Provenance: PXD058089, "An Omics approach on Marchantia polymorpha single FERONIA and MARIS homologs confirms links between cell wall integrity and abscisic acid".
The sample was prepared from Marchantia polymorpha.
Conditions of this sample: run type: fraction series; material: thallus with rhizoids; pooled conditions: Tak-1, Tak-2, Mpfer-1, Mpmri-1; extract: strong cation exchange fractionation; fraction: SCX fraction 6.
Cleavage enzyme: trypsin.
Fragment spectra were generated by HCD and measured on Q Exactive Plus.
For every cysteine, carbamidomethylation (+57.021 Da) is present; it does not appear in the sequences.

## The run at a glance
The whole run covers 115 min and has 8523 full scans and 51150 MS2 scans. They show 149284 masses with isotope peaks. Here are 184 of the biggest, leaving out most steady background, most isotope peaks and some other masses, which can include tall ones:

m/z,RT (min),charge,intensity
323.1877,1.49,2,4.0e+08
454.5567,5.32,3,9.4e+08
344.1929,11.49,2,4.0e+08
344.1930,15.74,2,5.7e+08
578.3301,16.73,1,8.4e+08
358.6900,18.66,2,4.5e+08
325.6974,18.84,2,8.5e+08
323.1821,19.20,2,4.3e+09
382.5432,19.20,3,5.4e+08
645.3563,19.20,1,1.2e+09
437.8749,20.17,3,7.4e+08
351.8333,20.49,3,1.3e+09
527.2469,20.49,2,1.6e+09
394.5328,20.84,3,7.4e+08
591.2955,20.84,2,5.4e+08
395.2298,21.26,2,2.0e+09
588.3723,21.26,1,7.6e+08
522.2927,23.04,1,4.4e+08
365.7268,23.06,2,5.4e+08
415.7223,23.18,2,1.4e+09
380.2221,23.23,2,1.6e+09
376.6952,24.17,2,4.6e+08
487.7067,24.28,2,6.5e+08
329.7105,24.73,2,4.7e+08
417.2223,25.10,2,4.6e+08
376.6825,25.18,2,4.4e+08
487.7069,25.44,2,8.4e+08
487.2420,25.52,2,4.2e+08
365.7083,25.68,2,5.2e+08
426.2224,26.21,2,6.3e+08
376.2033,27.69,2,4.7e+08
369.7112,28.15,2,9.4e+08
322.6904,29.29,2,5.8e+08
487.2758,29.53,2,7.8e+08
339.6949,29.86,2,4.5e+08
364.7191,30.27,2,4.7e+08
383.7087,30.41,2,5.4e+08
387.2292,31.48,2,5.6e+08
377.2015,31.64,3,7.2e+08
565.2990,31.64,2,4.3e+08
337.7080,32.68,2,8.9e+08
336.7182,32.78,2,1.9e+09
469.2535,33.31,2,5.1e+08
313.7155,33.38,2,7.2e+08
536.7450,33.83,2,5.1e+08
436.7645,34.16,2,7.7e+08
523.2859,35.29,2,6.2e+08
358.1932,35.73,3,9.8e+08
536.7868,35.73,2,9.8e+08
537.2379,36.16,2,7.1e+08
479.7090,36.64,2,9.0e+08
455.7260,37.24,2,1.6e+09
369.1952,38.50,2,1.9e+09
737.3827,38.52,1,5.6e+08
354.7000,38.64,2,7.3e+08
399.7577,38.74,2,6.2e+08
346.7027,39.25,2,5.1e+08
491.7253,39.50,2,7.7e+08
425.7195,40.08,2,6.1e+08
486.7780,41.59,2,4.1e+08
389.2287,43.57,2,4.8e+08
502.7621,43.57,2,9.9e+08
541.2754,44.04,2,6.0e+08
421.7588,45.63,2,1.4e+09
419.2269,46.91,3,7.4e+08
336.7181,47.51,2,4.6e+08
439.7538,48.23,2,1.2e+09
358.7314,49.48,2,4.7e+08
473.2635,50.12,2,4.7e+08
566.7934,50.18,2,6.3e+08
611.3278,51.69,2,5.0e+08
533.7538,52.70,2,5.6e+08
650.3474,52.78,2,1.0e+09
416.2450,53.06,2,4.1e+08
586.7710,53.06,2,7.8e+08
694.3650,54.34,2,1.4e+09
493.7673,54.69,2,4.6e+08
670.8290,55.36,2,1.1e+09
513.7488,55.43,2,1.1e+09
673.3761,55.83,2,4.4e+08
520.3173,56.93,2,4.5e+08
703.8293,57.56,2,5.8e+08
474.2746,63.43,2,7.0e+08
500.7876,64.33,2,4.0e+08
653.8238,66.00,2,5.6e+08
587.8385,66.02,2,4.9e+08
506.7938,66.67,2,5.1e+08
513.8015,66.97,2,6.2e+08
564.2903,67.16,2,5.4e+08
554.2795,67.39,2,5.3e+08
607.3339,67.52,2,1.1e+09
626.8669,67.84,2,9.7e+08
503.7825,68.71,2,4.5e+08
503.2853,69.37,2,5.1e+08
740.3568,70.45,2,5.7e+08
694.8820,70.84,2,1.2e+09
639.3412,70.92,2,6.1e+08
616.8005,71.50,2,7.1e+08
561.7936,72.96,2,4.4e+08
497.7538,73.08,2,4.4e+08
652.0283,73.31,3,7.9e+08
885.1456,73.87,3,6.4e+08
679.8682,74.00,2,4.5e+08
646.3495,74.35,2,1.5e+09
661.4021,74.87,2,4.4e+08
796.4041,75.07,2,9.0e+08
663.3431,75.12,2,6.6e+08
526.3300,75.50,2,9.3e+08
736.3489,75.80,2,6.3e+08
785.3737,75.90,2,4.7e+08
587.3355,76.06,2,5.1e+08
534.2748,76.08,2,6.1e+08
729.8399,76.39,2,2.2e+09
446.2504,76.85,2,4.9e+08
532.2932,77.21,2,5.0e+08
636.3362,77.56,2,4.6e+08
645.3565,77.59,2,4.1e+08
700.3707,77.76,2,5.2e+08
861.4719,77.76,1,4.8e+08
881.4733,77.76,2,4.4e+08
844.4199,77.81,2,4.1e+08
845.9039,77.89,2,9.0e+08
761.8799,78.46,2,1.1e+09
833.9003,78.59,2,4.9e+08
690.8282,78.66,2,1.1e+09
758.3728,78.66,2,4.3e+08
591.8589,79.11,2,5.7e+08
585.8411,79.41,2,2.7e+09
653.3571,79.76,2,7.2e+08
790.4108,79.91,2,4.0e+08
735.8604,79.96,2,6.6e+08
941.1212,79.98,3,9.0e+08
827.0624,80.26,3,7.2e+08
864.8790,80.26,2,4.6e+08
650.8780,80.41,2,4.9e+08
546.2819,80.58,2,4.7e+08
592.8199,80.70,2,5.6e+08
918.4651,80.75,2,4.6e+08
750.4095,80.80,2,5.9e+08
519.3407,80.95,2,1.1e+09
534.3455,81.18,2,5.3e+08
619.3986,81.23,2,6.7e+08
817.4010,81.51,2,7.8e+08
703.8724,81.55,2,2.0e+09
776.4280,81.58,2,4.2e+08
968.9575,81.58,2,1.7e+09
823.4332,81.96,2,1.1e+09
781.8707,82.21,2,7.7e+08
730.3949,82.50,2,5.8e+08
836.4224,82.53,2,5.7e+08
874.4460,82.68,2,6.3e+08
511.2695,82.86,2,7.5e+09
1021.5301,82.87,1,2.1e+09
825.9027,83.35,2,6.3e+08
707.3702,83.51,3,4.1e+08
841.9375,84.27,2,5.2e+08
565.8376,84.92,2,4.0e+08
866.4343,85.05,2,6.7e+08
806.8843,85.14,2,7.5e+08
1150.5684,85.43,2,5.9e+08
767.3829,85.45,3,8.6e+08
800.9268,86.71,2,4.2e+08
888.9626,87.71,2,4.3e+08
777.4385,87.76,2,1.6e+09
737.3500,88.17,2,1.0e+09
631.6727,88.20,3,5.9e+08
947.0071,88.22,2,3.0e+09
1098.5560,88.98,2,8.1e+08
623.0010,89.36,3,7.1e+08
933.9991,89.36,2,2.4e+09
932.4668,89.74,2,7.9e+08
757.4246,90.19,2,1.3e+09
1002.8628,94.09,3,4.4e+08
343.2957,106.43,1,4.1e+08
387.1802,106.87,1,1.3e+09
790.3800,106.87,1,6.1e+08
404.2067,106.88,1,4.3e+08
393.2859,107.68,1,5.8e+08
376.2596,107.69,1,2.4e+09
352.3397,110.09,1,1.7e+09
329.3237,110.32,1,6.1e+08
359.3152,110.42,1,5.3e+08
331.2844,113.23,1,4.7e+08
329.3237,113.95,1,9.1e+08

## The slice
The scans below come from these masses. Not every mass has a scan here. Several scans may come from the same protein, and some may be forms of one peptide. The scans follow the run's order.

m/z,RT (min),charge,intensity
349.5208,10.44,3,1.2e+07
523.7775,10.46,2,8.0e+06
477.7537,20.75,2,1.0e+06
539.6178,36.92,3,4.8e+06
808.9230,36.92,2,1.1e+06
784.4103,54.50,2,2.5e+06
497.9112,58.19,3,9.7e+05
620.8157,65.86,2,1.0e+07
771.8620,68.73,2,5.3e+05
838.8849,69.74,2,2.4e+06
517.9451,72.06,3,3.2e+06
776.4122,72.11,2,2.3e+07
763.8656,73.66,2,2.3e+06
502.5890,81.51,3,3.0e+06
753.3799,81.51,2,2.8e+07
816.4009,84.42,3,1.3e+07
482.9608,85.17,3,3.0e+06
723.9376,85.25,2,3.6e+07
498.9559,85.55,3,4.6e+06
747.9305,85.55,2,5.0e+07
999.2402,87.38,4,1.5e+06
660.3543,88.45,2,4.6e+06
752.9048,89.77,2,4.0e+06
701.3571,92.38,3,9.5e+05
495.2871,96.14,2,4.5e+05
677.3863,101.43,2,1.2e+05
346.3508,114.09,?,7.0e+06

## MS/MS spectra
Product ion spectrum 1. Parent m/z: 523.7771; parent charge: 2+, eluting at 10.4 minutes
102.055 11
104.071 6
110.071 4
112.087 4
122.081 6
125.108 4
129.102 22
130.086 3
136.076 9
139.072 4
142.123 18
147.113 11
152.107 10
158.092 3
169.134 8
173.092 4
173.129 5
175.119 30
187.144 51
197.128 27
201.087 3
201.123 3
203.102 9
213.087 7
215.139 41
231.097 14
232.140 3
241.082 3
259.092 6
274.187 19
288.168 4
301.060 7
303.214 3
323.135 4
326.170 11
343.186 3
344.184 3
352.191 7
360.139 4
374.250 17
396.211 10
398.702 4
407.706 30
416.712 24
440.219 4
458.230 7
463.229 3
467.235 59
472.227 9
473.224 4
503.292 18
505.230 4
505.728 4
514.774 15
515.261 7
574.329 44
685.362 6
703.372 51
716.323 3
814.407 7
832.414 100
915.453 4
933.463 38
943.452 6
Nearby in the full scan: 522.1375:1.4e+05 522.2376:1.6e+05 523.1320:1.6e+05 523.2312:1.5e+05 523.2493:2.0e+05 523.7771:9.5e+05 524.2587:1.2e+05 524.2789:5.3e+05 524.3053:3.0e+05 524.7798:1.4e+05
Labelled peaks:
- y1, 175.119
- y2, 303.214
- y3, 374.250
- y4, 503.292
- y5, 574.329
- y6, 703.372
- y6++, 352.191
- y7, 832.414
- y7++, 416.712
- y8, 933.463
- y8++, 467.235
- b2, 215.139
- b3, 344.184
- b4, 473.224
- y1-NH3, 158.092
- y6-H2O, 685.362
- y6-H2O++, 343.186
- y7-H2O, 814.407
- y7-H2O++, 407.706
- y8-H2O, 915.453
- y8-H2O++, 458.230
- b2-H2O, 197.128
- b3-H2O, 326.170
- a2, 187.144
- precursor-H2O++, 514.774
- precursor-NH3++, 515.261
- int EA-CO, 173.092
- int EA, 201.087
- int TE-CO, 203.102
- int TE-H2O, 213.087
- int TE, 231.097
- int EE-H2O, 241.082
- int EE, 259.092
- int TEE, 360.139
- imm(E), 102.055
- imm(R-NH3), 112.087
Candidate sequences:
* LTEEAEAKR (prob. 99%)

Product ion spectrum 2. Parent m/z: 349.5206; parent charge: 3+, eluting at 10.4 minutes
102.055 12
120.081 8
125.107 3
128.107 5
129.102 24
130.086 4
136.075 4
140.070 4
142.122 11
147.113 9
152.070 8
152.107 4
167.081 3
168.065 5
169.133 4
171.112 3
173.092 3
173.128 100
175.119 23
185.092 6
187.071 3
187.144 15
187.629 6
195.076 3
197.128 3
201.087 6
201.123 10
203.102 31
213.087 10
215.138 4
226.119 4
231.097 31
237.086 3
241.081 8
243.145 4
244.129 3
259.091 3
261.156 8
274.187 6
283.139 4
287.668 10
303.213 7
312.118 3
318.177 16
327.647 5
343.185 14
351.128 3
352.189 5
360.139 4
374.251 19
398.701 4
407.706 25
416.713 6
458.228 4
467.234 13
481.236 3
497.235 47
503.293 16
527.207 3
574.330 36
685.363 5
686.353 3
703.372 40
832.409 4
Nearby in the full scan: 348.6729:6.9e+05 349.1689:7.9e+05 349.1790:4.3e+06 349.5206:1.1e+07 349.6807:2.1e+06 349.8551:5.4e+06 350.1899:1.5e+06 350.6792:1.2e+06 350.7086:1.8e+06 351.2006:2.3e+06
The same neutral mass as scan 1, in a different charge state and at about the same time. Recurring here: scan 1's y3, y4, y5, y6, y6++, y7, y7++ and y8++.
Labelled peaks:
- y1, 175.119
- y2, 303.213
- y3, 374.251
- y3++, 187.629
- y4, 503.293
- y5, 574.330
- y5++, 287.668
- y6, 703.372
- y6++, 352.189
- y7, 832.409
- y7++, 416.713
- y8++, 467.234
- b2, 215.138
- y4-H2O++, 243.145
- y6-H2O, 685.363
- y6-H2O++, 343.185
- y7-H2O++, 407.706
- y8-H2O++, 458.228
- b2-H2O, 197.128
- a2, 187.144
- int TEE, 360.139
- imm(E), 102.055
Candidate sequences:
* LTEEAEAKR (prob. 99%)

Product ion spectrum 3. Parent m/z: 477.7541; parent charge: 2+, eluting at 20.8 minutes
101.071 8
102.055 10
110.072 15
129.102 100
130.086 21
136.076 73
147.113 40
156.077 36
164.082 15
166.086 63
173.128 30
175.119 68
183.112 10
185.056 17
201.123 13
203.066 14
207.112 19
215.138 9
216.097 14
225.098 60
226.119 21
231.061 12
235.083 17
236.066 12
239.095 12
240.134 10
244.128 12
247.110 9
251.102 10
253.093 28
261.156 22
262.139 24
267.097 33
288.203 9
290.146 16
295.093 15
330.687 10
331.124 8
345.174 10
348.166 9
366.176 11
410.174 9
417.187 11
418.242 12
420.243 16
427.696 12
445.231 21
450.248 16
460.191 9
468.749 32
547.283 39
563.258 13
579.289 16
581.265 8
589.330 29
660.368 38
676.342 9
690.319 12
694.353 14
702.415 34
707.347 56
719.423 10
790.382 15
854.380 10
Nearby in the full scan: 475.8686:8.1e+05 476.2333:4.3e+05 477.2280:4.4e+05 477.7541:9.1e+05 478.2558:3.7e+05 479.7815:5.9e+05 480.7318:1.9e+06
Labelled peaks:
- y1, 147.113
- y2, 261.156
- y5, 589.330
- y6, 702.415
- y7++, 420.243
- b2, 253.093
- b3, 366.176
- b5, 581.265
- b6, 694.353
- y1-H2O, 129.102
- y1-NH3, 130.086
- y2-NH3, 244.128
- b2-H2O, 235.083
- b2-NH3, 236.066
- b3-H2O, 348.166
- b5-H2O, 563.258
- b6-H2O, 676.342
- b7-H2O, 790.382
- a2, 225.098
- precursor-H2O++, 468.749
- imm(H), 110.072
Candidate sequences:
* N(+0.98)HLTNLNK (prob. 99%)

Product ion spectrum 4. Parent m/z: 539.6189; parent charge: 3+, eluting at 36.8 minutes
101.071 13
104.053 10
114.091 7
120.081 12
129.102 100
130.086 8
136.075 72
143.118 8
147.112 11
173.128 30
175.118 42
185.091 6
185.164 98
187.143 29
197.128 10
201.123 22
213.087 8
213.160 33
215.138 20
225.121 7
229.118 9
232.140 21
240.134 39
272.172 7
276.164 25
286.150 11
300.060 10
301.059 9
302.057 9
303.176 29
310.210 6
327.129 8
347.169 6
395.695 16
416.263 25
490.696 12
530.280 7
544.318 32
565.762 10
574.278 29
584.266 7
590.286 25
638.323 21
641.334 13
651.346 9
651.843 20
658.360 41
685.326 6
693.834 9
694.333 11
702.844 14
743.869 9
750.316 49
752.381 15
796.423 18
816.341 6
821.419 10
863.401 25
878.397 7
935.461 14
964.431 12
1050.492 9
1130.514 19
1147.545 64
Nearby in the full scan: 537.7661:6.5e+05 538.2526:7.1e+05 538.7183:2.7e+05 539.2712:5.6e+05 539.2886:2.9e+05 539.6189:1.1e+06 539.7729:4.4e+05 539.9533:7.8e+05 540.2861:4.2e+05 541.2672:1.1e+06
Labelled peaks:
- y1, 175.118
- y2, 303.176
- y3, 416.263
- y4, 544.318
- y5, 658.360
- y6, 821.419
- y7, 935.461
- y8, 1050.492
- y9, 1147.545
- y9++, 574.278
- y10++, 638.323
- y11++, 702.844
- y12++, 752.381
- b2, 213.160
- b7, 796.423
- y2-NH3, 286.150
- y5-NH3, 641.334
- y9-NH3, 1130.514
- y9-NH3++, 565.762
- y11-H2O++, 693.834
- y11-NH3++, 694.333
- y12-NH3++, 743.869
- a2, 185.164
- int PD-CO, 185.091
- int VE-CO, 201.123
- int PD, 213.087
- int VE, 229.118
- int PDN, 327.129
- imm(Q), 101.071
- imm(Y), 136.075
Candidate sequences:
* IVEKPDNYNQIQR (prob. 99%)

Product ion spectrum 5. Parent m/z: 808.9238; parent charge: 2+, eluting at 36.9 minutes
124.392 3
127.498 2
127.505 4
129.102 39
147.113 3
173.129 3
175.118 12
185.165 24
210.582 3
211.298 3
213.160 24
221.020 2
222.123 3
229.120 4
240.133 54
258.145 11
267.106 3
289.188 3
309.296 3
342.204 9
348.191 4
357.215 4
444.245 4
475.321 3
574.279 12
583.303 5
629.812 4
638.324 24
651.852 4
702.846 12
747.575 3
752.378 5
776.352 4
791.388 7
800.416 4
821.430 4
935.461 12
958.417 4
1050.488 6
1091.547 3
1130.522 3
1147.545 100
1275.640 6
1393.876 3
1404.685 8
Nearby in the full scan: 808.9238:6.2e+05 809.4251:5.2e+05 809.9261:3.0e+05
The same neutral mass as scan 4, in a different charge state and at about the same time. The peaks in common include scan 4's y6, y7, y8, y9, y9++, y10++, y11++ and y12++.
Labelled peaks:
- y1, 175.118
- y6, 821.430
- y7, 935.461
- y8, 1050.488
- y9, 1147.545
- y9++, 574.279
- y10, 1275.640
- y10++, 638.324
- y11, 1404.685
- y11++, 702.846
- y12++, 752.378
- b2, 213.160
- b3, 342.204
- y9-NH3, 1130.522
- y10-NH3++, 629.812
- a2, 185.165
- precursor-NH3++, 800.416
- int VE, 229.120
- int EK-H2O, 240.133
- int EK, 258.145
- int VEK, 357.215
Candidate sequences:
* IVEKPDNYNQIQR (prob. 99%)

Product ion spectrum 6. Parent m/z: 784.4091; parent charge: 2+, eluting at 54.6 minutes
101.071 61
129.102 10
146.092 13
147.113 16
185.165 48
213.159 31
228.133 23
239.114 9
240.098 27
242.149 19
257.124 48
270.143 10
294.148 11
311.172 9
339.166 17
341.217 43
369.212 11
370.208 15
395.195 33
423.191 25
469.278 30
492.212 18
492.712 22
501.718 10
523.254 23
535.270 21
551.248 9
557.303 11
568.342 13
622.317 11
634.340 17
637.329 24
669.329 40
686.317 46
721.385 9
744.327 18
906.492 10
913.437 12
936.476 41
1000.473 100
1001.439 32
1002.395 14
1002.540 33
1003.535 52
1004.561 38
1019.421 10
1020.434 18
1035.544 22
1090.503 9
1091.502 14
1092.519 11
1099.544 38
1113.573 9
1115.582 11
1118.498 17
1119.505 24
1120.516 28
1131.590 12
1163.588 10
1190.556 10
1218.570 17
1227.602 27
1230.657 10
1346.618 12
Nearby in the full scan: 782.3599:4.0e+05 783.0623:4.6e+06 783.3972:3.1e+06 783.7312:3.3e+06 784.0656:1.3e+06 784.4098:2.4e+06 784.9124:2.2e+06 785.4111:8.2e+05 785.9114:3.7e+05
Labelled peaks:
- y1, 147.113
- y2, 294.148
- y3, 395.195
- y4, 523.254
- y5, 686.317
- y7, 913.437
- y8, 1000.473
- y9, 1099.544
- y10, 1227.602
- b2, 213.159
- b3, 341.217
- b4, 469.278
- b5, 568.342
- y1-H2O, 129.102
- y5-CH4SO, 622.317
- y6-CH4SO, 721.385
- y8-CH4SO, 936.476
- y9-CH4SO, 1035.544
- y11-H2O++, 669.329
- a2, 185.165
- int LQQ, 370.208
- imm(Q), 101.071
Candidate sequences:
* VLQQVSQVYQTM(+15.99)K (prob. 99%)
Apparently also in the isolation window: RANEDSATSSVVQPTAVVTTEGK, charge 3, m/z 783.06; its peaks: y5 535.270, y6 634.340, b7 744.327, y10 1002.540, b11 1118.498

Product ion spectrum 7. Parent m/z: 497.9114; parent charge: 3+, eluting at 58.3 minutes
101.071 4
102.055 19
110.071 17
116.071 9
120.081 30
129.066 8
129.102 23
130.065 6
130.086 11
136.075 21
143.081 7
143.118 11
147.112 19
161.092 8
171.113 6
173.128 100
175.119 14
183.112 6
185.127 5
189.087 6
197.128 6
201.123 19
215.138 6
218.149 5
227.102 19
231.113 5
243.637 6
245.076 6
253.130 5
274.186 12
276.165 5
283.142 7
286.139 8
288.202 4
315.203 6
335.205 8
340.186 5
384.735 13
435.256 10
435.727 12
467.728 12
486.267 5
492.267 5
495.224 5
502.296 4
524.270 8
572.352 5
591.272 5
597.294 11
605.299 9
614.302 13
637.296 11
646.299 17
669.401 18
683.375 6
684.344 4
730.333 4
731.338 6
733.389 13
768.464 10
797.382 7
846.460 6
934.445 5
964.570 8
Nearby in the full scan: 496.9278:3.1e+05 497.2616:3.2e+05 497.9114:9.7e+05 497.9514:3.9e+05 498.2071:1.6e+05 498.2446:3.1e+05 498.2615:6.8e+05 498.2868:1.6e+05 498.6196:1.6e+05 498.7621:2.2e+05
Labelled peaks:
- y1, 147.112
- y7, 797.382
- y8, 934.445
- y8++, 467.728
- y9++, 524.270
- y11++, 646.299
- b2, 201.123
- y1-H2O, 129.102
- y1-NH3, 130.086
- y7-CH4SO, 733.389
- y8-CH4SO++, 435.727
- y9-CH4SO++, 492.267
- y11-CH4SO++, 614.302
- y11-H2O++, 637.296
- b2-H2O, 183.112
- a2, 173.128
- imm(E), 102.055
- imm(H), 110.071
Candidate sequences:
* SIEDIHGLM(+15.99)SM(+15.99)VK (prob. 90%)

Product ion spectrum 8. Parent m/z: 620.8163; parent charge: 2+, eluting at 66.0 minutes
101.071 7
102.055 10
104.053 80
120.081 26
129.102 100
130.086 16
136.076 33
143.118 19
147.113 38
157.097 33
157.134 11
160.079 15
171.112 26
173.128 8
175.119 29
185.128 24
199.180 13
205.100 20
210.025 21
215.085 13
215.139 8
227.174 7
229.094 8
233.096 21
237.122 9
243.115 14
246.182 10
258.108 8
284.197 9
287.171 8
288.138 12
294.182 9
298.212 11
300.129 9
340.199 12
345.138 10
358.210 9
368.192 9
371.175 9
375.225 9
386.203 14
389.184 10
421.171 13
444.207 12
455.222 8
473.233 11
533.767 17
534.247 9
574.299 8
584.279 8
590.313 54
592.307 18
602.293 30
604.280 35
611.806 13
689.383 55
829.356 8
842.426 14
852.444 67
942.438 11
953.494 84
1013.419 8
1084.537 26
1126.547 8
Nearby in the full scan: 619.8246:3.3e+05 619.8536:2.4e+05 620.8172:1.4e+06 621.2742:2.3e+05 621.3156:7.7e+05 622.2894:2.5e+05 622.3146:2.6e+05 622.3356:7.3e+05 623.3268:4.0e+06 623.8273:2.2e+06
Labelled peaks:
- y1, 147.113
- y2, 246.182
- y3, 375.225
- y5, 590.313
- y6, 689.383
- y7, 852.444
- y8, 953.494
- y9, 1084.537
- y10++, 592.307
- b2, 157.097
- b3, 288.138
- b4, 389.184
- y1-NH3, 130.086
- y9-H2O++, 533.767
- b4-H2O, 371.175
- a2, 129.102
- precursor-H2O++, 611.806
- int MT-CO, 205.100
- int MT-H2O, 215.085
- int MT, 233.096
- int QE, 258.108
- int SQE, 345.138
- int VSQE, 444.207
- imm(Q), 101.071
- imm(E), 102.055
- imm(M), 104.053
- imm(Y), 136.076
Candidate sequences:
* GVMTYVSQEVK (prob. 99%)

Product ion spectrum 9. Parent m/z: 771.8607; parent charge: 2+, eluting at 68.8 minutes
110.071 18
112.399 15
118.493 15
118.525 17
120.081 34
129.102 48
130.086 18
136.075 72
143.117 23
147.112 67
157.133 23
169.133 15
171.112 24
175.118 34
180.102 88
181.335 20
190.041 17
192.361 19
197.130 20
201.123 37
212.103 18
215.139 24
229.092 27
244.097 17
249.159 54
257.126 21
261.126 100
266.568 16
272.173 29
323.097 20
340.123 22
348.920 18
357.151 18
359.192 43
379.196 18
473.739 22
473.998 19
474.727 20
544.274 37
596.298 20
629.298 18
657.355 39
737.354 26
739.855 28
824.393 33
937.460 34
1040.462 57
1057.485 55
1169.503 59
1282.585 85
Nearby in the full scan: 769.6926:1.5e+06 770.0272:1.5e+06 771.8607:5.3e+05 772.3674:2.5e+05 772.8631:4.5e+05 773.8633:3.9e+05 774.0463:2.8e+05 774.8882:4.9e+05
Labelled peaks:
- y1, 147.112
- y6, 737.354
- y7, 824.393
- y9, 1040.462
- y10, 1169.503
- y11, 1282.585
- b2, 261.126
- y1-H2O, 129.102
- y1-NH3, 130.086
- precursor-CH4SO++, 739.855
- imm(Y), 136.075
Candidate sequences:
* LM(+15.99)IETDSPYCGIK (prob. 99%)

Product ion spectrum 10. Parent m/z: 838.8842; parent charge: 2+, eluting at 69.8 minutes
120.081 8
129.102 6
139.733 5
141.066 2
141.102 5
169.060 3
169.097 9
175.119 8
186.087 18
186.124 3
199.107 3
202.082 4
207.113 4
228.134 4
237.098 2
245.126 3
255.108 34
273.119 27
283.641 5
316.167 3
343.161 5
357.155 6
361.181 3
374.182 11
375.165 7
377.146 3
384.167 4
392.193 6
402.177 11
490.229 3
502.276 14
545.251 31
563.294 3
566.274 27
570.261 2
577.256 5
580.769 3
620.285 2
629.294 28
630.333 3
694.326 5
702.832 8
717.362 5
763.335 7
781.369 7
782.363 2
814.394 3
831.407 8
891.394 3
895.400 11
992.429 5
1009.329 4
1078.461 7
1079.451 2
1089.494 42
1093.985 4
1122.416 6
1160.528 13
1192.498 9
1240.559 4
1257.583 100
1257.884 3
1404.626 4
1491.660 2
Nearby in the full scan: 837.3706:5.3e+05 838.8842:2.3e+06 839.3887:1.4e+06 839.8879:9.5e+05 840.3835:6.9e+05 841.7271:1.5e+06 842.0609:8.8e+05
Labelled peaks:
- y1, 175.119
- y3, 361.181
- y4, 490.229
- y5, 577.256
- y6, 763.335
- y7, 891.394
- y9, 1089.494
- y9++, 545.251
- y10, 1160.528
- y10++, 580.769
- y11, 1257.583
- y11++, 629.294
- y12++, 702.832
- b2, 186.087
- b3, 273.119
- y11-NH3, 1240.559
- y11-H2O++, 620.285
- b2-NH3, 169.060
- b3-H2O, 255.108
- b4-H2O, 402.177
- b6-H2O, 570.261
- a3, 245.126
- int PA-CO, 141.102
- int PA, 169.097
- int PT, 199.107
- int NS, 202.082
- int FPA, 316.167
- imm(F), 120.081
Candidate sequences:
* ANSFPAPTQWSEGER (prob. 99%)

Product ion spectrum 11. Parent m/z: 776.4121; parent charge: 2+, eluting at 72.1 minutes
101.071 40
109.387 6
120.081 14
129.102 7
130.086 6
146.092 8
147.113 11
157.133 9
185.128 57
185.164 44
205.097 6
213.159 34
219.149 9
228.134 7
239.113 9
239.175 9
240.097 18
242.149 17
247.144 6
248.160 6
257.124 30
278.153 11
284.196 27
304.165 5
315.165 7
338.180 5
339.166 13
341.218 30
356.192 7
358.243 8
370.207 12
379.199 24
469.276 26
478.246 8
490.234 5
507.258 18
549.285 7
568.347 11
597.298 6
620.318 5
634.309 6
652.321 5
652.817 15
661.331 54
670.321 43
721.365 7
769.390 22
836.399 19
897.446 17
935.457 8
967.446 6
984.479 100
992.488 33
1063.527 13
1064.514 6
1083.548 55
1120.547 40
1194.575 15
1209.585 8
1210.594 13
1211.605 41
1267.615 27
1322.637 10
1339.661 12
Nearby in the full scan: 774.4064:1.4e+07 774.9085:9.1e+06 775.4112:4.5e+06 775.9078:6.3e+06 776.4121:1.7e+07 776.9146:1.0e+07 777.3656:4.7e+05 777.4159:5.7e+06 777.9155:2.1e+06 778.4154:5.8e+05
Compared with scan 6, this peptide measures about 15.99 Da lighter. Shared peaks include scan 6's b2, b3, b4, b5 and y1. Moved by the same mass: scan 6's y2 to 278.153, y3 to 379.199, y4 to 507.258, y5 to 670.321, y7 to 897.446.
Labelled peaks:
- y1, 147.113
- y2, 278.153
- y3, 379.199
- y4, 507.258
- y5, 670.321
- y6, 769.390
- y7, 897.446
- y8, 984.479
- y9, 1083.548
- y10, 1211.605
- y11, 1339.661
- b2, 213.159
- b3, 341.218
- b4, 469.276
- b5, 568.347
- y1-H2O, 129.102
- y1-NH3, 130.086
- y4-NH3, 490.234
- y8-NH3, 967.446
- y10-NH3, 1194.575
- y10-H2O++, 597.298
- y11-NH3, 1322.637
- y11-H2O++, 661.331
- a2, 185.164
- int QV, 228.134
- int LQ, 242.149
- int QQ, 257.124
- int QVS, 315.165
- int QQV, 356.192
- int LQQ, 370.207
- imm(Q), 101.071
Candidate sequences:
* VLQQVSQVYQTMK (prob. 99%)

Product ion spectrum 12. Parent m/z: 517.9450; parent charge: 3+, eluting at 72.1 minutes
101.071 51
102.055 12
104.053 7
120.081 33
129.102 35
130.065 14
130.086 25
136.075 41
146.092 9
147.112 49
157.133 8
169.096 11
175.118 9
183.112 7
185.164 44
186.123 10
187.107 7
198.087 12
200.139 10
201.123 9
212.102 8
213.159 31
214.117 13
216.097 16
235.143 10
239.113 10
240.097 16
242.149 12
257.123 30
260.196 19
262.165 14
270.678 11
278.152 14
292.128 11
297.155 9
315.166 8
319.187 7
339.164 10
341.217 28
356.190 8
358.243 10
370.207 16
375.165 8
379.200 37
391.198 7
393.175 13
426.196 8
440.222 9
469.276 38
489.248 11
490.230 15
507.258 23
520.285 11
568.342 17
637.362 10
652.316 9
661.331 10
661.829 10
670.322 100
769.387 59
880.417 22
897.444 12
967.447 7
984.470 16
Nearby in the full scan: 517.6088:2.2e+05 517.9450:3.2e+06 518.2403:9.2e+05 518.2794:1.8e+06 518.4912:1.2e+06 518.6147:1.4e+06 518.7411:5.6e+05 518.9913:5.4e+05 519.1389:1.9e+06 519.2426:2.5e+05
Same neutral mass as scan 11, in a different charge state and at about the same time. Shared peaks include that scan's y1, y2, y3, y4, y5, y6, y7 and y8.
Labelled peaks:
- y1, 147.112
- y2, 278.152
- y3, 379.200
- y4, 507.258
- y5, 670.322
- y6, 769.387
- y7, 897.444
- y8, 984.470
- b2, 213.159
- b3, 341.217
- b4, 469.276
- b5, 568.342
- y1-H2O, 129.102
- y1-NH3, 130.086
- y4-H2O, 489.248
- y4-NH3, 490.230
- y5-H2O, 652.316
- y7-NH3, 880.417
- y7-H2O++, 440.222
- y8-NH3, 967.447
- y11-H2O++, 661.331
- y11-NH3++, 661.829
- b6-H2O, 637.362
- a2, 185.164
- int VS-H2O, 169.096
- int VS, 187.107
- int SQ-H2O, 198.087
- int SQ, 216.097
- int LQ, 242.149
- int QQ, 257.123
- int YQ, 292.128
- int QVS-H2O, 297.155
- int QVS, 315.166
- int QQV, 356.190
- int LQQ, 370.207
- int YQT-H2O, 375.165
- int QVY, 391.198
- int YQT, 393.175
- imm(Q), 101.071
- imm(M), 104.053
- imm(Y), 136.075
Candidate sequences:
* VLQQVSQVYQTMK (prob. 99%)

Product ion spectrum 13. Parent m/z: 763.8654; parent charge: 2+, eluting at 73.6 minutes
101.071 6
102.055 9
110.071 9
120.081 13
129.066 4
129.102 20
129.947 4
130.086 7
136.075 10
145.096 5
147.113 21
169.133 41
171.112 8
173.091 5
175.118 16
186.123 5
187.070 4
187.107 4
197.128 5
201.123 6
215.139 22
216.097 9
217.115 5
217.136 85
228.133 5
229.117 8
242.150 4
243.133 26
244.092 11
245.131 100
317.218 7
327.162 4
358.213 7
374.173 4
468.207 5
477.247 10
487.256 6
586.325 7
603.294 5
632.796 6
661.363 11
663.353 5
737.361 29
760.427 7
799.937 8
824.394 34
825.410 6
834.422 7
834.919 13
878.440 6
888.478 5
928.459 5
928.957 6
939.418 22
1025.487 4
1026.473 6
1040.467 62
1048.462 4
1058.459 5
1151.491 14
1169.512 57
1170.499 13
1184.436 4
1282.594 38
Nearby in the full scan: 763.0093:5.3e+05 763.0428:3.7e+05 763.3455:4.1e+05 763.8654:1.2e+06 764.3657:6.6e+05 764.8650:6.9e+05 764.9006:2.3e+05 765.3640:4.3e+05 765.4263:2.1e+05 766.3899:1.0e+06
Relative to scan 9, the neutral mass is about 15.99 Da lighter. Recurring here: scan 9's y1, y6, y7, y9, y10 and y11. Shifted by that mass: scan 9's b2 to 245.131.
Labelled peaks:
- y1, 147.113
- y3, 317.218
- y4, 477.247
- y6, 737.361
- y7, 824.394
- y8, 939.418
- y9, 1040.467
- y10, 1169.512
- y11, 1282.594
- b2, 245.131
- b3, 358.213
- b4, 487.256
- y1-H2O, 129.102
- y1-NH3, 130.086
- y10-H2O, 1151.491
- y11-H2O++, 632.796
- a2, 217.136
- int GI, 171.112
- int IE-CO, 215.139
- int IE, 243.133
- int MIE, 374.173
- imm(E), 102.055
- imm(Y), 136.075
Candidate sequences:
* LMIETDSPYCGIK (prob. 99%)

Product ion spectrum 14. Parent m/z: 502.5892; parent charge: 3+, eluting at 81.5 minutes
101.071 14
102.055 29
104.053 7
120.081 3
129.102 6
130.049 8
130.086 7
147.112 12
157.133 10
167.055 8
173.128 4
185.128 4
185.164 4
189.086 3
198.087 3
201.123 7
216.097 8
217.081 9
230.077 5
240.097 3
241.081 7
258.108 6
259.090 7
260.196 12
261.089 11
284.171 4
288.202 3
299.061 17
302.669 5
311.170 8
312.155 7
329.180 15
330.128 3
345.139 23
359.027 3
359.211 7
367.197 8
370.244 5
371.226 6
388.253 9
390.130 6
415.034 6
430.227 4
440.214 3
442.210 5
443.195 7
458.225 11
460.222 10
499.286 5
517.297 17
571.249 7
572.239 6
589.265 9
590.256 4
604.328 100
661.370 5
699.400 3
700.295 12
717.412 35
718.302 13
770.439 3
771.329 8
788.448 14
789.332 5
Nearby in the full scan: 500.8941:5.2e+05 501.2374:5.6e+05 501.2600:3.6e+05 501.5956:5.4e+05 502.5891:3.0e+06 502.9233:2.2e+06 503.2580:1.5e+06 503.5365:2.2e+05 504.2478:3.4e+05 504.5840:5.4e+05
Labelled peaks:
- y1, 147.112
- y2, 260.196
- y3, 388.253
- y4, 517.297
- y5, 604.328
- y5++, 302.669
- y6, 717.412
- y6++, 359.211
- y7, 788.448
- b2, 216.097
- b3, 329.180
- b4, 460.222
- b5, 589.265
- b6, 718.302
- b7, 789.332
- y1-H2O, 129.102
- y1-NH3, 130.086
- y3-H2O, 370.244
- y3-NH3, 371.226
- y4-H2O, 499.286
- y6-H2O, 699.400
- y7-H2O, 770.439
- b2-H2O, 198.087
- b3-H2O, 311.170
- b3-NH3, 312.155
- b4-H2O, 442.210
- b4-NH3, 443.195
- b5-H2O, 571.249
- b5-NH3, 572.239
- b6-H2O, 700.295
- b7-H2O, 771.329
- a1, 101.071
- int AL-CO, 157.133
- int SL-CO, 173.128
- int AL, 185.128
- int SE-CO, 189.086
- int SL, 201.123
- int SE, 217.081
- int EQ-H2O, 240.097
- int EE-H2O, 241.081
- int EQ, 258.108
- int EE, 259.090
- int ME, 261.089
- int EEA, 330.128
- int SEQ, 345.139
- int MEE, 390.130
- int LSEQ, 458.225
- imm(E), 102.055
- imm(M), 104.053
Candidate sequences:
* QSLMEEALSEQIK (prob. 99%)

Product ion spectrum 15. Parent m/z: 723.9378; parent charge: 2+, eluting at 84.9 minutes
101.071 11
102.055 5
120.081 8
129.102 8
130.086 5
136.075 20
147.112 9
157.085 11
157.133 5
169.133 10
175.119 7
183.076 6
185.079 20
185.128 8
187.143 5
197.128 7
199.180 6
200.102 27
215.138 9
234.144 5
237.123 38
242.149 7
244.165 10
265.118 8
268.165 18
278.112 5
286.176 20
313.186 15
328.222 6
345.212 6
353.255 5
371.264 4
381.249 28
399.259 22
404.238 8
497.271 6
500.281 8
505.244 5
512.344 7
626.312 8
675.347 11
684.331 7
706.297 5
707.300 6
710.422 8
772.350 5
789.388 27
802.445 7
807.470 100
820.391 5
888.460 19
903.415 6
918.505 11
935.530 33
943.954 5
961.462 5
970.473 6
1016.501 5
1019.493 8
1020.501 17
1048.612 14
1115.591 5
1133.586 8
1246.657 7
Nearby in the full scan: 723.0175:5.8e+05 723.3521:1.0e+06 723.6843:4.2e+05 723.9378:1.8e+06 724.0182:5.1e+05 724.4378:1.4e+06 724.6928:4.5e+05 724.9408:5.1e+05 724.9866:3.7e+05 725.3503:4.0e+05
Labelled peaks:
- y1, 175.119
- y4, 500.281
- y6, 710.422
- y7, 807.470
- y7++, 404.238
- y8, 935.530
- y9, 1048.612
- b2, 185.128
- b3, 286.176
- b4, 399.259
- b5, 512.344
- y8-NH3, 918.505
- b3-H2O, 268.165
- b4-H2O, 381.249
- a2, 157.133
- a4, 371.264
- int LTL, 328.222
- imm(Q), 101.071
- imm(E), 102.055
Candidate sequences:
* ALTLIQPPLPVER (prob. 99%)

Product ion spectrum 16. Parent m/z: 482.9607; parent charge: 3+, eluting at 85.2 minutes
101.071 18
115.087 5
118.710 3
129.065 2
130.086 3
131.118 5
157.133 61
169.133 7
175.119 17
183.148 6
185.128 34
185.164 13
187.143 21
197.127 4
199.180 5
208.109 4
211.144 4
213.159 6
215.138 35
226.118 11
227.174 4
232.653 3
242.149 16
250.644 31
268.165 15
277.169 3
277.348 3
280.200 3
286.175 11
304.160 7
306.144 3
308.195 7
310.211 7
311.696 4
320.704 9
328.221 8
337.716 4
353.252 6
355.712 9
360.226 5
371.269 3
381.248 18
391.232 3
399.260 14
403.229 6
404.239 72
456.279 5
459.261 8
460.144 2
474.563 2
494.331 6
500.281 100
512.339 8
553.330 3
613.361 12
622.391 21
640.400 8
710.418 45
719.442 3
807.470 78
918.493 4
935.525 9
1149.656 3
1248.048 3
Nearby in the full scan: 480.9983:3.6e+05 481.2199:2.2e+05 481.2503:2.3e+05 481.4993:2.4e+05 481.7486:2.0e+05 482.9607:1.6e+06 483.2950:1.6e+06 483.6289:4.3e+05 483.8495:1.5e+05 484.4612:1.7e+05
The same neutral mass as scan 15, in a different charge state and at about the same time. Recurring here: scan 15's b4, b5, y1, y4, y6, y7, y7++ and y8.
Labelled peaks:
- y1, 175.119
- y2, 304.160
- y3, 403.229
- y4, 500.281
- y4++, 250.644
- y5, 613.361
- y6, 710.418
- y6++, 355.712
- y7, 807.470
- y7++, 404.239
- y8, 935.525
- b2, 185.128
- b3, 286.175
- b4, 399.260
- b5, 512.339
- b6, 640.400
- y8-NH3, 918.493
- y8-H2O++, 459.261
- b3-H2O, 268.165
- b4-H2O, 381.248
- b5-H2O, 494.331
- b6-H2O, 622.391
- b7-H2O, 719.442
- a2, 157.133
- int PV-CO, 169.133
- int PL-CO, 183.148
- int LT-CO, 187.143
- int PV, 197.127
- int LI-CO, 199.180
- int PL, 211.144
- int LT, 215.138
- int QP, 226.118
- int LI, 227.174
- int IQ, 242.149
- int PPL, 308.195
- int LPV, 310.211
- int LTL, 328.221
- int TLIQ, 456.279
- imm(Q), 101.071
Candidate sequences:
* ALTLIQPPLPVER (prob. 99%)

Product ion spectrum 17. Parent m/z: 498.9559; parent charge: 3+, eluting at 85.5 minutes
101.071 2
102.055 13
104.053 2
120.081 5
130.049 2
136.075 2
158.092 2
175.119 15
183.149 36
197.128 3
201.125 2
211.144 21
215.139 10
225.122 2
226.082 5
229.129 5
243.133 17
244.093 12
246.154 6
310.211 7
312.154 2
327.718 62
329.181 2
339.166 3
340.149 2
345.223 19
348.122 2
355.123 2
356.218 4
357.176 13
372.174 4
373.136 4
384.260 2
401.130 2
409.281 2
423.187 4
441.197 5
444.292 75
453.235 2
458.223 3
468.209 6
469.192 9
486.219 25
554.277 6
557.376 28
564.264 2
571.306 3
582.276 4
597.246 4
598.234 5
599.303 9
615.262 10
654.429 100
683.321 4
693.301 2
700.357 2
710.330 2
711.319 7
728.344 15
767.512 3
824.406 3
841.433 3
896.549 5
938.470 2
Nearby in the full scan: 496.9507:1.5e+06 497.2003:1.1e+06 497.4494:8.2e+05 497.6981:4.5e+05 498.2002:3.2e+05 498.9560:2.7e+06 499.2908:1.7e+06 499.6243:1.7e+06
Labelled peaks:
- y1, 175.119
- y2, 246.154
- y3, 345.223
- y4, 444.292
- y5, 557.376
- y6, 654.429
- y6++, 327.718
- y7, 767.512
- y7++, 384.260
- y8, 896.549
- b2, 243.133
- b3, 357.176
- b4, 486.219
- b5, 599.303
- b6, 728.344
- b7, 841.433
- y1-NH3, 158.092
- y2-NH3, 229.129
- b2-H2O, 225.122
- b3-H2O, 339.166
- b3-NH3, 340.149
- b4-H2O, 468.209
- b4-NH3, 469.192
- b5-NH3, 582.276
- b6-H2O, 710.330
- b6-NH3, 711.319
- b7-NH3, 824.406
- a2, 215.139
- a3, 329.181
- a4, 458.223
- a5, 571.306
- int IP-CO, 183.149
- int IP, 211.144
- int EN-H2O, 226.082
- int EN, 244.093
- int PIV, 310.211
- int ENE-H2O, 355.123
- int IEI, 356.218
- int EIE, 372.174
- int ENE, 373.136
- int PIVV, 409.281
- imm(E), 102.055
Candidate sequences:
* LENEIEIPIVVAR (prob. 99%)

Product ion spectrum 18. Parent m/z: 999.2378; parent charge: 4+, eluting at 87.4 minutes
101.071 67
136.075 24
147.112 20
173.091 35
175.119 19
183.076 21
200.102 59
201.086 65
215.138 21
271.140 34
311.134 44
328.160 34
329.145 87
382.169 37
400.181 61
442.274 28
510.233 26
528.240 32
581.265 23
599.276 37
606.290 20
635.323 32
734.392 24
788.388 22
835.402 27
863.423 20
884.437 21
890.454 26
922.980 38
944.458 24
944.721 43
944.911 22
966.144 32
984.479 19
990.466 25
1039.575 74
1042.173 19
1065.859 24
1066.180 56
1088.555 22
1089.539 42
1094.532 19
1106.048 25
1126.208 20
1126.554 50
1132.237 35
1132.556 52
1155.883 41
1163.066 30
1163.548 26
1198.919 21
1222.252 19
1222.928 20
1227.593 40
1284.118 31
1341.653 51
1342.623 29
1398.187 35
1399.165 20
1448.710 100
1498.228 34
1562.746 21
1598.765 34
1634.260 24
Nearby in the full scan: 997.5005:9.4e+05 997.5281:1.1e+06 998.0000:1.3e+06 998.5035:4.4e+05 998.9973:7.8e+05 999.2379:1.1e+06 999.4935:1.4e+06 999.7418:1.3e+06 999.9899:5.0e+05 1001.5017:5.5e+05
Labelled peaks:
- y1, 147.112
- y15++, 884.437
- y17++, 984.479
- y20++, 1163.066
- y21++, 1227.593
- y22++, 1284.118
- y23++, 1341.653
- y24++, 1398.187
- y25++, 1448.710
- y25+++, 966.144
- y26++, 1498.228
- y27++, 1562.746
- y27+++, 1042.173
- y28+++, 1065.859
- y29+++, 1089.539
- y30+++, 1132.237
- y31+++, 1155.883
- y33+++, 1222.252
- b2, 201.086
- b3, 329.145
- b4, 400.181
- b5, 528.240
- b6, 599.276
- b2-H2O, 183.076
- b3-H2O, 311.134
- b4-H2O, 382.169
- b5-H2O, 510.233
- b6-H2O, 581.265
- a2, 173.091
- int QA, 200.102
- int TL, 215.138
- int AQA, 271.140
- int QAQ, 328.160
- imm(Q), 101.071
- imm(Y), 136.075
Candidate sequences:
* AEQAQAQAAEVTLDIEDLEAEKRPEDLM(+15.99)LSYVSGEK as its M+1 isotope (prob. 95%)

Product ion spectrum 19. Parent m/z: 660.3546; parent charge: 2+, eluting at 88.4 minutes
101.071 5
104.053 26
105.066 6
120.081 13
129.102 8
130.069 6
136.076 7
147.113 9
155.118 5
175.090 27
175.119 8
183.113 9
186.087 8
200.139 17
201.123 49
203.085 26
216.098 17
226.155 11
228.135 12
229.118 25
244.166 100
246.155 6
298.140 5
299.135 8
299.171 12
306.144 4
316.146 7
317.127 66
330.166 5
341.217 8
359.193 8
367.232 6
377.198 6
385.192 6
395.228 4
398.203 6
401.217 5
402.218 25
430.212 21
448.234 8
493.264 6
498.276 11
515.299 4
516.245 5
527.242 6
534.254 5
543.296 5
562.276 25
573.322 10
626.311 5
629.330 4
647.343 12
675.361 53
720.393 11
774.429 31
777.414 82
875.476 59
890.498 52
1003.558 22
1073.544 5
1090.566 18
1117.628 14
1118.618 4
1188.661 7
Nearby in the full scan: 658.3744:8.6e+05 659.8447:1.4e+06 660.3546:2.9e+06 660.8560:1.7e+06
Labelled peaks:
- y1, 147.113
- y2, 244.166
- y3, 359.193
- y5, 573.322
- y6, 720.393
- y7, 777.414
- y8, 890.498
- y10, 1117.628
- y11, 1188.661
- b2, 203.085
- b3, 317.127
- b4, 430.212
- b5, 543.296
- y1-H2O, 129.102
- y2-H2O, 226.155
- a2, 175.090
- a4, 402.218
- a5, 515.299
- int AN, 186.087
- int NL-CO, 200.139
- int LD-CO, 201.123
- int NL, 228.135
- int LD, 229.118
- int ANL, 299.171
- int GFT, 306.144
- int TLD, 330.166
- int NLL, 341.217
- imm(M), 104.053
- imm(F), 120.081
Candidate sequences:
* MANLLGFTLDPK (prob. 99%)

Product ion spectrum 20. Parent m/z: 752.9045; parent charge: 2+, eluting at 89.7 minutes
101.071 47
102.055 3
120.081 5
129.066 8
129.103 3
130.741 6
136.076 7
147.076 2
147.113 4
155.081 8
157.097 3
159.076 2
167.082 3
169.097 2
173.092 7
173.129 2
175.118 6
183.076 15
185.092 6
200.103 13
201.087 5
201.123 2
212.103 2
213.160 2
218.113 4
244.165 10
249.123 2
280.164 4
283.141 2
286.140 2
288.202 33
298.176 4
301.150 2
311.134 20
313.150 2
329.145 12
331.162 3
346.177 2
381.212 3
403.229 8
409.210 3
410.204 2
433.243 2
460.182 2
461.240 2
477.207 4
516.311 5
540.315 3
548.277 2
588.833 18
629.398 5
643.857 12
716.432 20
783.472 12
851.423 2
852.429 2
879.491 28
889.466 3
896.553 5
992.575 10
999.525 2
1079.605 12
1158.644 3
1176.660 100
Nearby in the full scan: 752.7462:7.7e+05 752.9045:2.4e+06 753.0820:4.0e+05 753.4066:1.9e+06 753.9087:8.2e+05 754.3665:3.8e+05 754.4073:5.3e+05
Labelled peaks:
- y1, 175.118
- y2, 288.202
- y3, 403.229
- y4, 516.311
- y5, 629.398
- y6, 716.432
- y7, 879.491
- y8, 992.575
- y9, 1079.605
- y10, 1176.660
- y10++, 588.833
- b2, 201.087
- b3, 329.145
- y10-H2O, 1158.644
- y11-H2O++, 643.857
- b2-H2O, 183.076
- b3-H2O, 311.134
- a1, 102.055
- a2, 173.092
- a3, 301.150
- int PS-CO, 157.097
- int PS-H2O, 167.082
- int SL-CO, 173.129
- int PS, 185.092
- int AQ, 200.103
- int SL, 201.123
- int PSL-H2O, 280.164
- int PSL, 298.176
- int QPS, 313.150
- int PSLY, 461.240
- imm(Q), 101.071
- imm(Y), 136.076
Candidate sequences:
* EAQPSLYSLIDLR (prob. 99%)

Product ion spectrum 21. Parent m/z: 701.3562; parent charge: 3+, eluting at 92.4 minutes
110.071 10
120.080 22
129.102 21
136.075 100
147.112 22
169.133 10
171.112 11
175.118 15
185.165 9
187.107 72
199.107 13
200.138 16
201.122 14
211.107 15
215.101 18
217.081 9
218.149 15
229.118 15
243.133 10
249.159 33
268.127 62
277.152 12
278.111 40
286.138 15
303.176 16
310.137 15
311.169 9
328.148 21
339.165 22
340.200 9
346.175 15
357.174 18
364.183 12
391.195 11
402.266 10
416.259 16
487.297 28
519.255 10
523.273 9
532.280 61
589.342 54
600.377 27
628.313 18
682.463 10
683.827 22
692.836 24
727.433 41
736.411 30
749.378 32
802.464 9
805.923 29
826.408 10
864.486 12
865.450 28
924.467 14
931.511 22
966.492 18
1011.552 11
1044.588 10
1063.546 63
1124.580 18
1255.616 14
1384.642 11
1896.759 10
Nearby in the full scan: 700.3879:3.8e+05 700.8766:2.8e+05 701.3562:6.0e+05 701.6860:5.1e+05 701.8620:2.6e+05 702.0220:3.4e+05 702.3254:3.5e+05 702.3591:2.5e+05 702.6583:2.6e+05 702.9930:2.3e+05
Labelled peaks:
- y1, 147.112
- y2, 218.149
- y4, 402.266
- y7, 727.433
- y8, 864.486
- y9, 1011.552
- y11, 1255.616
- y11++, 628.313
- y12, 1384.642
- y12++, 692.836
- y13++, 749.378
- y14++, 805.923
- b2, 215.101
- y1-H2O, 129.102
- y2-H2O, 200.138
- y2-NH3, 201.122
- y12-H2O++, 683.827
- a2, 187.107
- int YNL, 391.195
- imm(H), 110.071
- imm(F), 120.080
- imm(Y), 136.075
Candidate sequences:
* DVYNLLEN(+0.98)EFHPLDLAAK (prob. 95%)

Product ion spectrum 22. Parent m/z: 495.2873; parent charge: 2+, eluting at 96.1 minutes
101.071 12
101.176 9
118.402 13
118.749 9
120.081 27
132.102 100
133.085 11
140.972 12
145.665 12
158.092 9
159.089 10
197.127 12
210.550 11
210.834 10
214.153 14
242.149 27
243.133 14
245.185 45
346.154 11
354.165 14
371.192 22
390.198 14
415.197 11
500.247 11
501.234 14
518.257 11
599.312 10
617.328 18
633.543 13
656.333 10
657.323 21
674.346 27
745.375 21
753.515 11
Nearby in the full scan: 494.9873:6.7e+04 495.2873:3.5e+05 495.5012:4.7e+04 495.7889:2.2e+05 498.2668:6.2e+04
Labelled peaks:
- y1, 132.102
- y2, 245.185
- b2, 242.149
- b3, 371.192
- b4, 518.257
- b5, 617.328
- b6, 674.346
- b7, 745.375
- b3-NH3, 354.165
- b4-H2O, 500.247
- b4-NH3, 501.234
- b5-H2O, 599.312
- b6-H2O, 656.333
- b6-NH3, 657.323
- a1, 101.071
- a2, 214.153
- int LE, 243.133
- int LEF, 390.198
- imm(F), 120.081
Candidate sequences:
* QLEFVGALL (prob. 99%)

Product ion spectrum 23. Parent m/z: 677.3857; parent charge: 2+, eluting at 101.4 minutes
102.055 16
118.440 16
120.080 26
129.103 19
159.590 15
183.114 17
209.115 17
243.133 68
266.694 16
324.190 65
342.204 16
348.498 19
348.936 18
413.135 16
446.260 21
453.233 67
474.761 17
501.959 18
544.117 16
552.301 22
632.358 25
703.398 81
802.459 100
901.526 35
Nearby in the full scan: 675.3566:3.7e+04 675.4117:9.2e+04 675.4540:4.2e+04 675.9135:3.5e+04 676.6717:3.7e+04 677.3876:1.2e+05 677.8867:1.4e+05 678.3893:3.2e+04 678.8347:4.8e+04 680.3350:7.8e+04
Labelled peaks:
- y4, 446.260
- y6, 632.358
- y7, 703.398
- y8, 802.459
- y9, 901.526
- b3, 324.190
- b4, 453.233
- b5, 552.301
- y1-H2O, 129.103
- a2, 183.114
- int LE, 243.133
- int VLE, 342.204
- imm(E), 102.055
Candidate sequences:
* (-17.03)-QVLEVVASVLGEK (prob. 99%)

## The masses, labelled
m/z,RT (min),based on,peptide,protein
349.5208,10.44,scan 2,LTEEAEAKR,Eukaryotic translation initiation factor 3 subunit A (A0AAF6B5K3)
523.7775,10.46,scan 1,LTEEAEAKR,Eukaryotic translation initiation factor 3 subunit A (A0AAF6B5K3)
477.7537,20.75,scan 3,N(+0.98)HLTNLNK,Eukaryotic translation initiation factor 3 subunit A (A0AAF6B5K3)
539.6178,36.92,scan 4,IVEKPDNYNQIQR,chlN
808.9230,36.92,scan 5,IVEKPDNYNQIQR,chlN
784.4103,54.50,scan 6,VLQQVSQVYQTM(+15.99)K,Eukaryotic translation initiation factor 3 subunit A (A0AAF6B5K3)
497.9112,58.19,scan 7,SIEDIHGLM(+15.99)SM(+15.99)VK,Eukaryotic translation initiation factor 3 subunit A (A0AAF6B5K3)
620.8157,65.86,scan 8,GVMTYVSQEVK,Eukaryotic translation initiation factor 3 subunit A (A0AAF6B5K3)
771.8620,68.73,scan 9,LM(+15.99)IETDSPYCGIK,TatD related DNase (A0AAF6BMJ4)
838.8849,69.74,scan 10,ANSFPAPTQWSEGER,Glycosyl transferase family 3 domain-containing protein (A0A176WJE7)
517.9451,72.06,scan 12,VLQQVSQVYQTMK,Eukaryotic translation initiation factor 3 subunit A (A0AAF6B5K3)
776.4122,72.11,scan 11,VLQQVSQVYQTMK,Eukaryotic translation initiation factor 3 subunit A (A0AAF6B5K3)
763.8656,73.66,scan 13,LMIETDSPYCGIK,TatD related DNase (A0AAF6BMJ4)
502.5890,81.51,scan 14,QSLMEEALSEQIK,Eukaryotic translation initiation factor 3 subunit A (A0AAF6B5K3)
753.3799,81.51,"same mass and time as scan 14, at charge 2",QSLMEEALSEQIK,Eukaryotic translation initiation factor 3 subunit A (A0AAF6B5K3)
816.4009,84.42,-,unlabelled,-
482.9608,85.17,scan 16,ALTLIQPPLPVER,Eukaryotic translation initiation factor 3 subunit A (A0AAF6B5K3)
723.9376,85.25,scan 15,ALTLIQPPLPVER,Eukaryotic translation initiation factor 3 subunit A (A0AAF6B5K3)
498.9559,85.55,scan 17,LENEIEIPIVVAR,chlN
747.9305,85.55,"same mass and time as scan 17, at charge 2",LENEIEIPIVVAR,chlN
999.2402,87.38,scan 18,AEQAQAQAAEVTLDIEDLEAEKRPEDLM(+15.99)LSYVSGEK as its M+1 isotope,Eukaryotic translation initiation factor 3 subunit A (A0AAF6B5K3)
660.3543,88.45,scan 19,MANLLGFTLDPK,Eukaryotic translation initiation factor 3 subunit A (A0AAF6B5K3)
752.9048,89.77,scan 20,EAQPSLYSLIDLR,Glycosyl transferase family 3 domain-containing protein (A0A176WJE7)
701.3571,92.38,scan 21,DVYNLLEN(+0.98)EFHPLDLAAK,Eukaryotic translation initiation factor 3 subunit A (A0AAF6B5K3)
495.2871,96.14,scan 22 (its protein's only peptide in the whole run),QLEFVGALL,Pyroglutamyl-peptidase I (A0A2R6XH38) (rests on one peptide)
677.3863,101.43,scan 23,(-17.03)-QVLEVVASVLGEK,TatD related DNase (A0AAF6BMJ4)
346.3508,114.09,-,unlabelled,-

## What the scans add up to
- Scans 1, 2, 3, 6, 7, 8, 11, 12, 14, 15, 16, 18, 19 and 21: 10 peptides of Eukaryotic translation initiation factor 3 subunit A (Mp_4g02610, A0AAF6B5K3). These scans cover residues 100-135, 202-209, 251-263, 352-363, 383-411, 452-464, 530-542, 599-607 and 663-675 of its 1094 residues.
- Scans 4, 5 and 17: 2 peptides of Light-independent protochlorophyllide reductase subunit N (chlN, P26156). These scans cover residues 123-135 and 379-391 of its 465 residues.
- Scans 9, 13 and 23: 2 peptides of TatD related DNase (Mp_6g01840, A0AAF6BMJ4). These scans cover residues 221-233 and 271-283 of its 321 residues.
- Scans 10 and 20: 2 peptides of Glycosyl transferase family 3 domain-containing protein (AXG93_4773s1320, A0A176WJE7). These scans cover residues 180-194 and 408-420 of its 621 residues.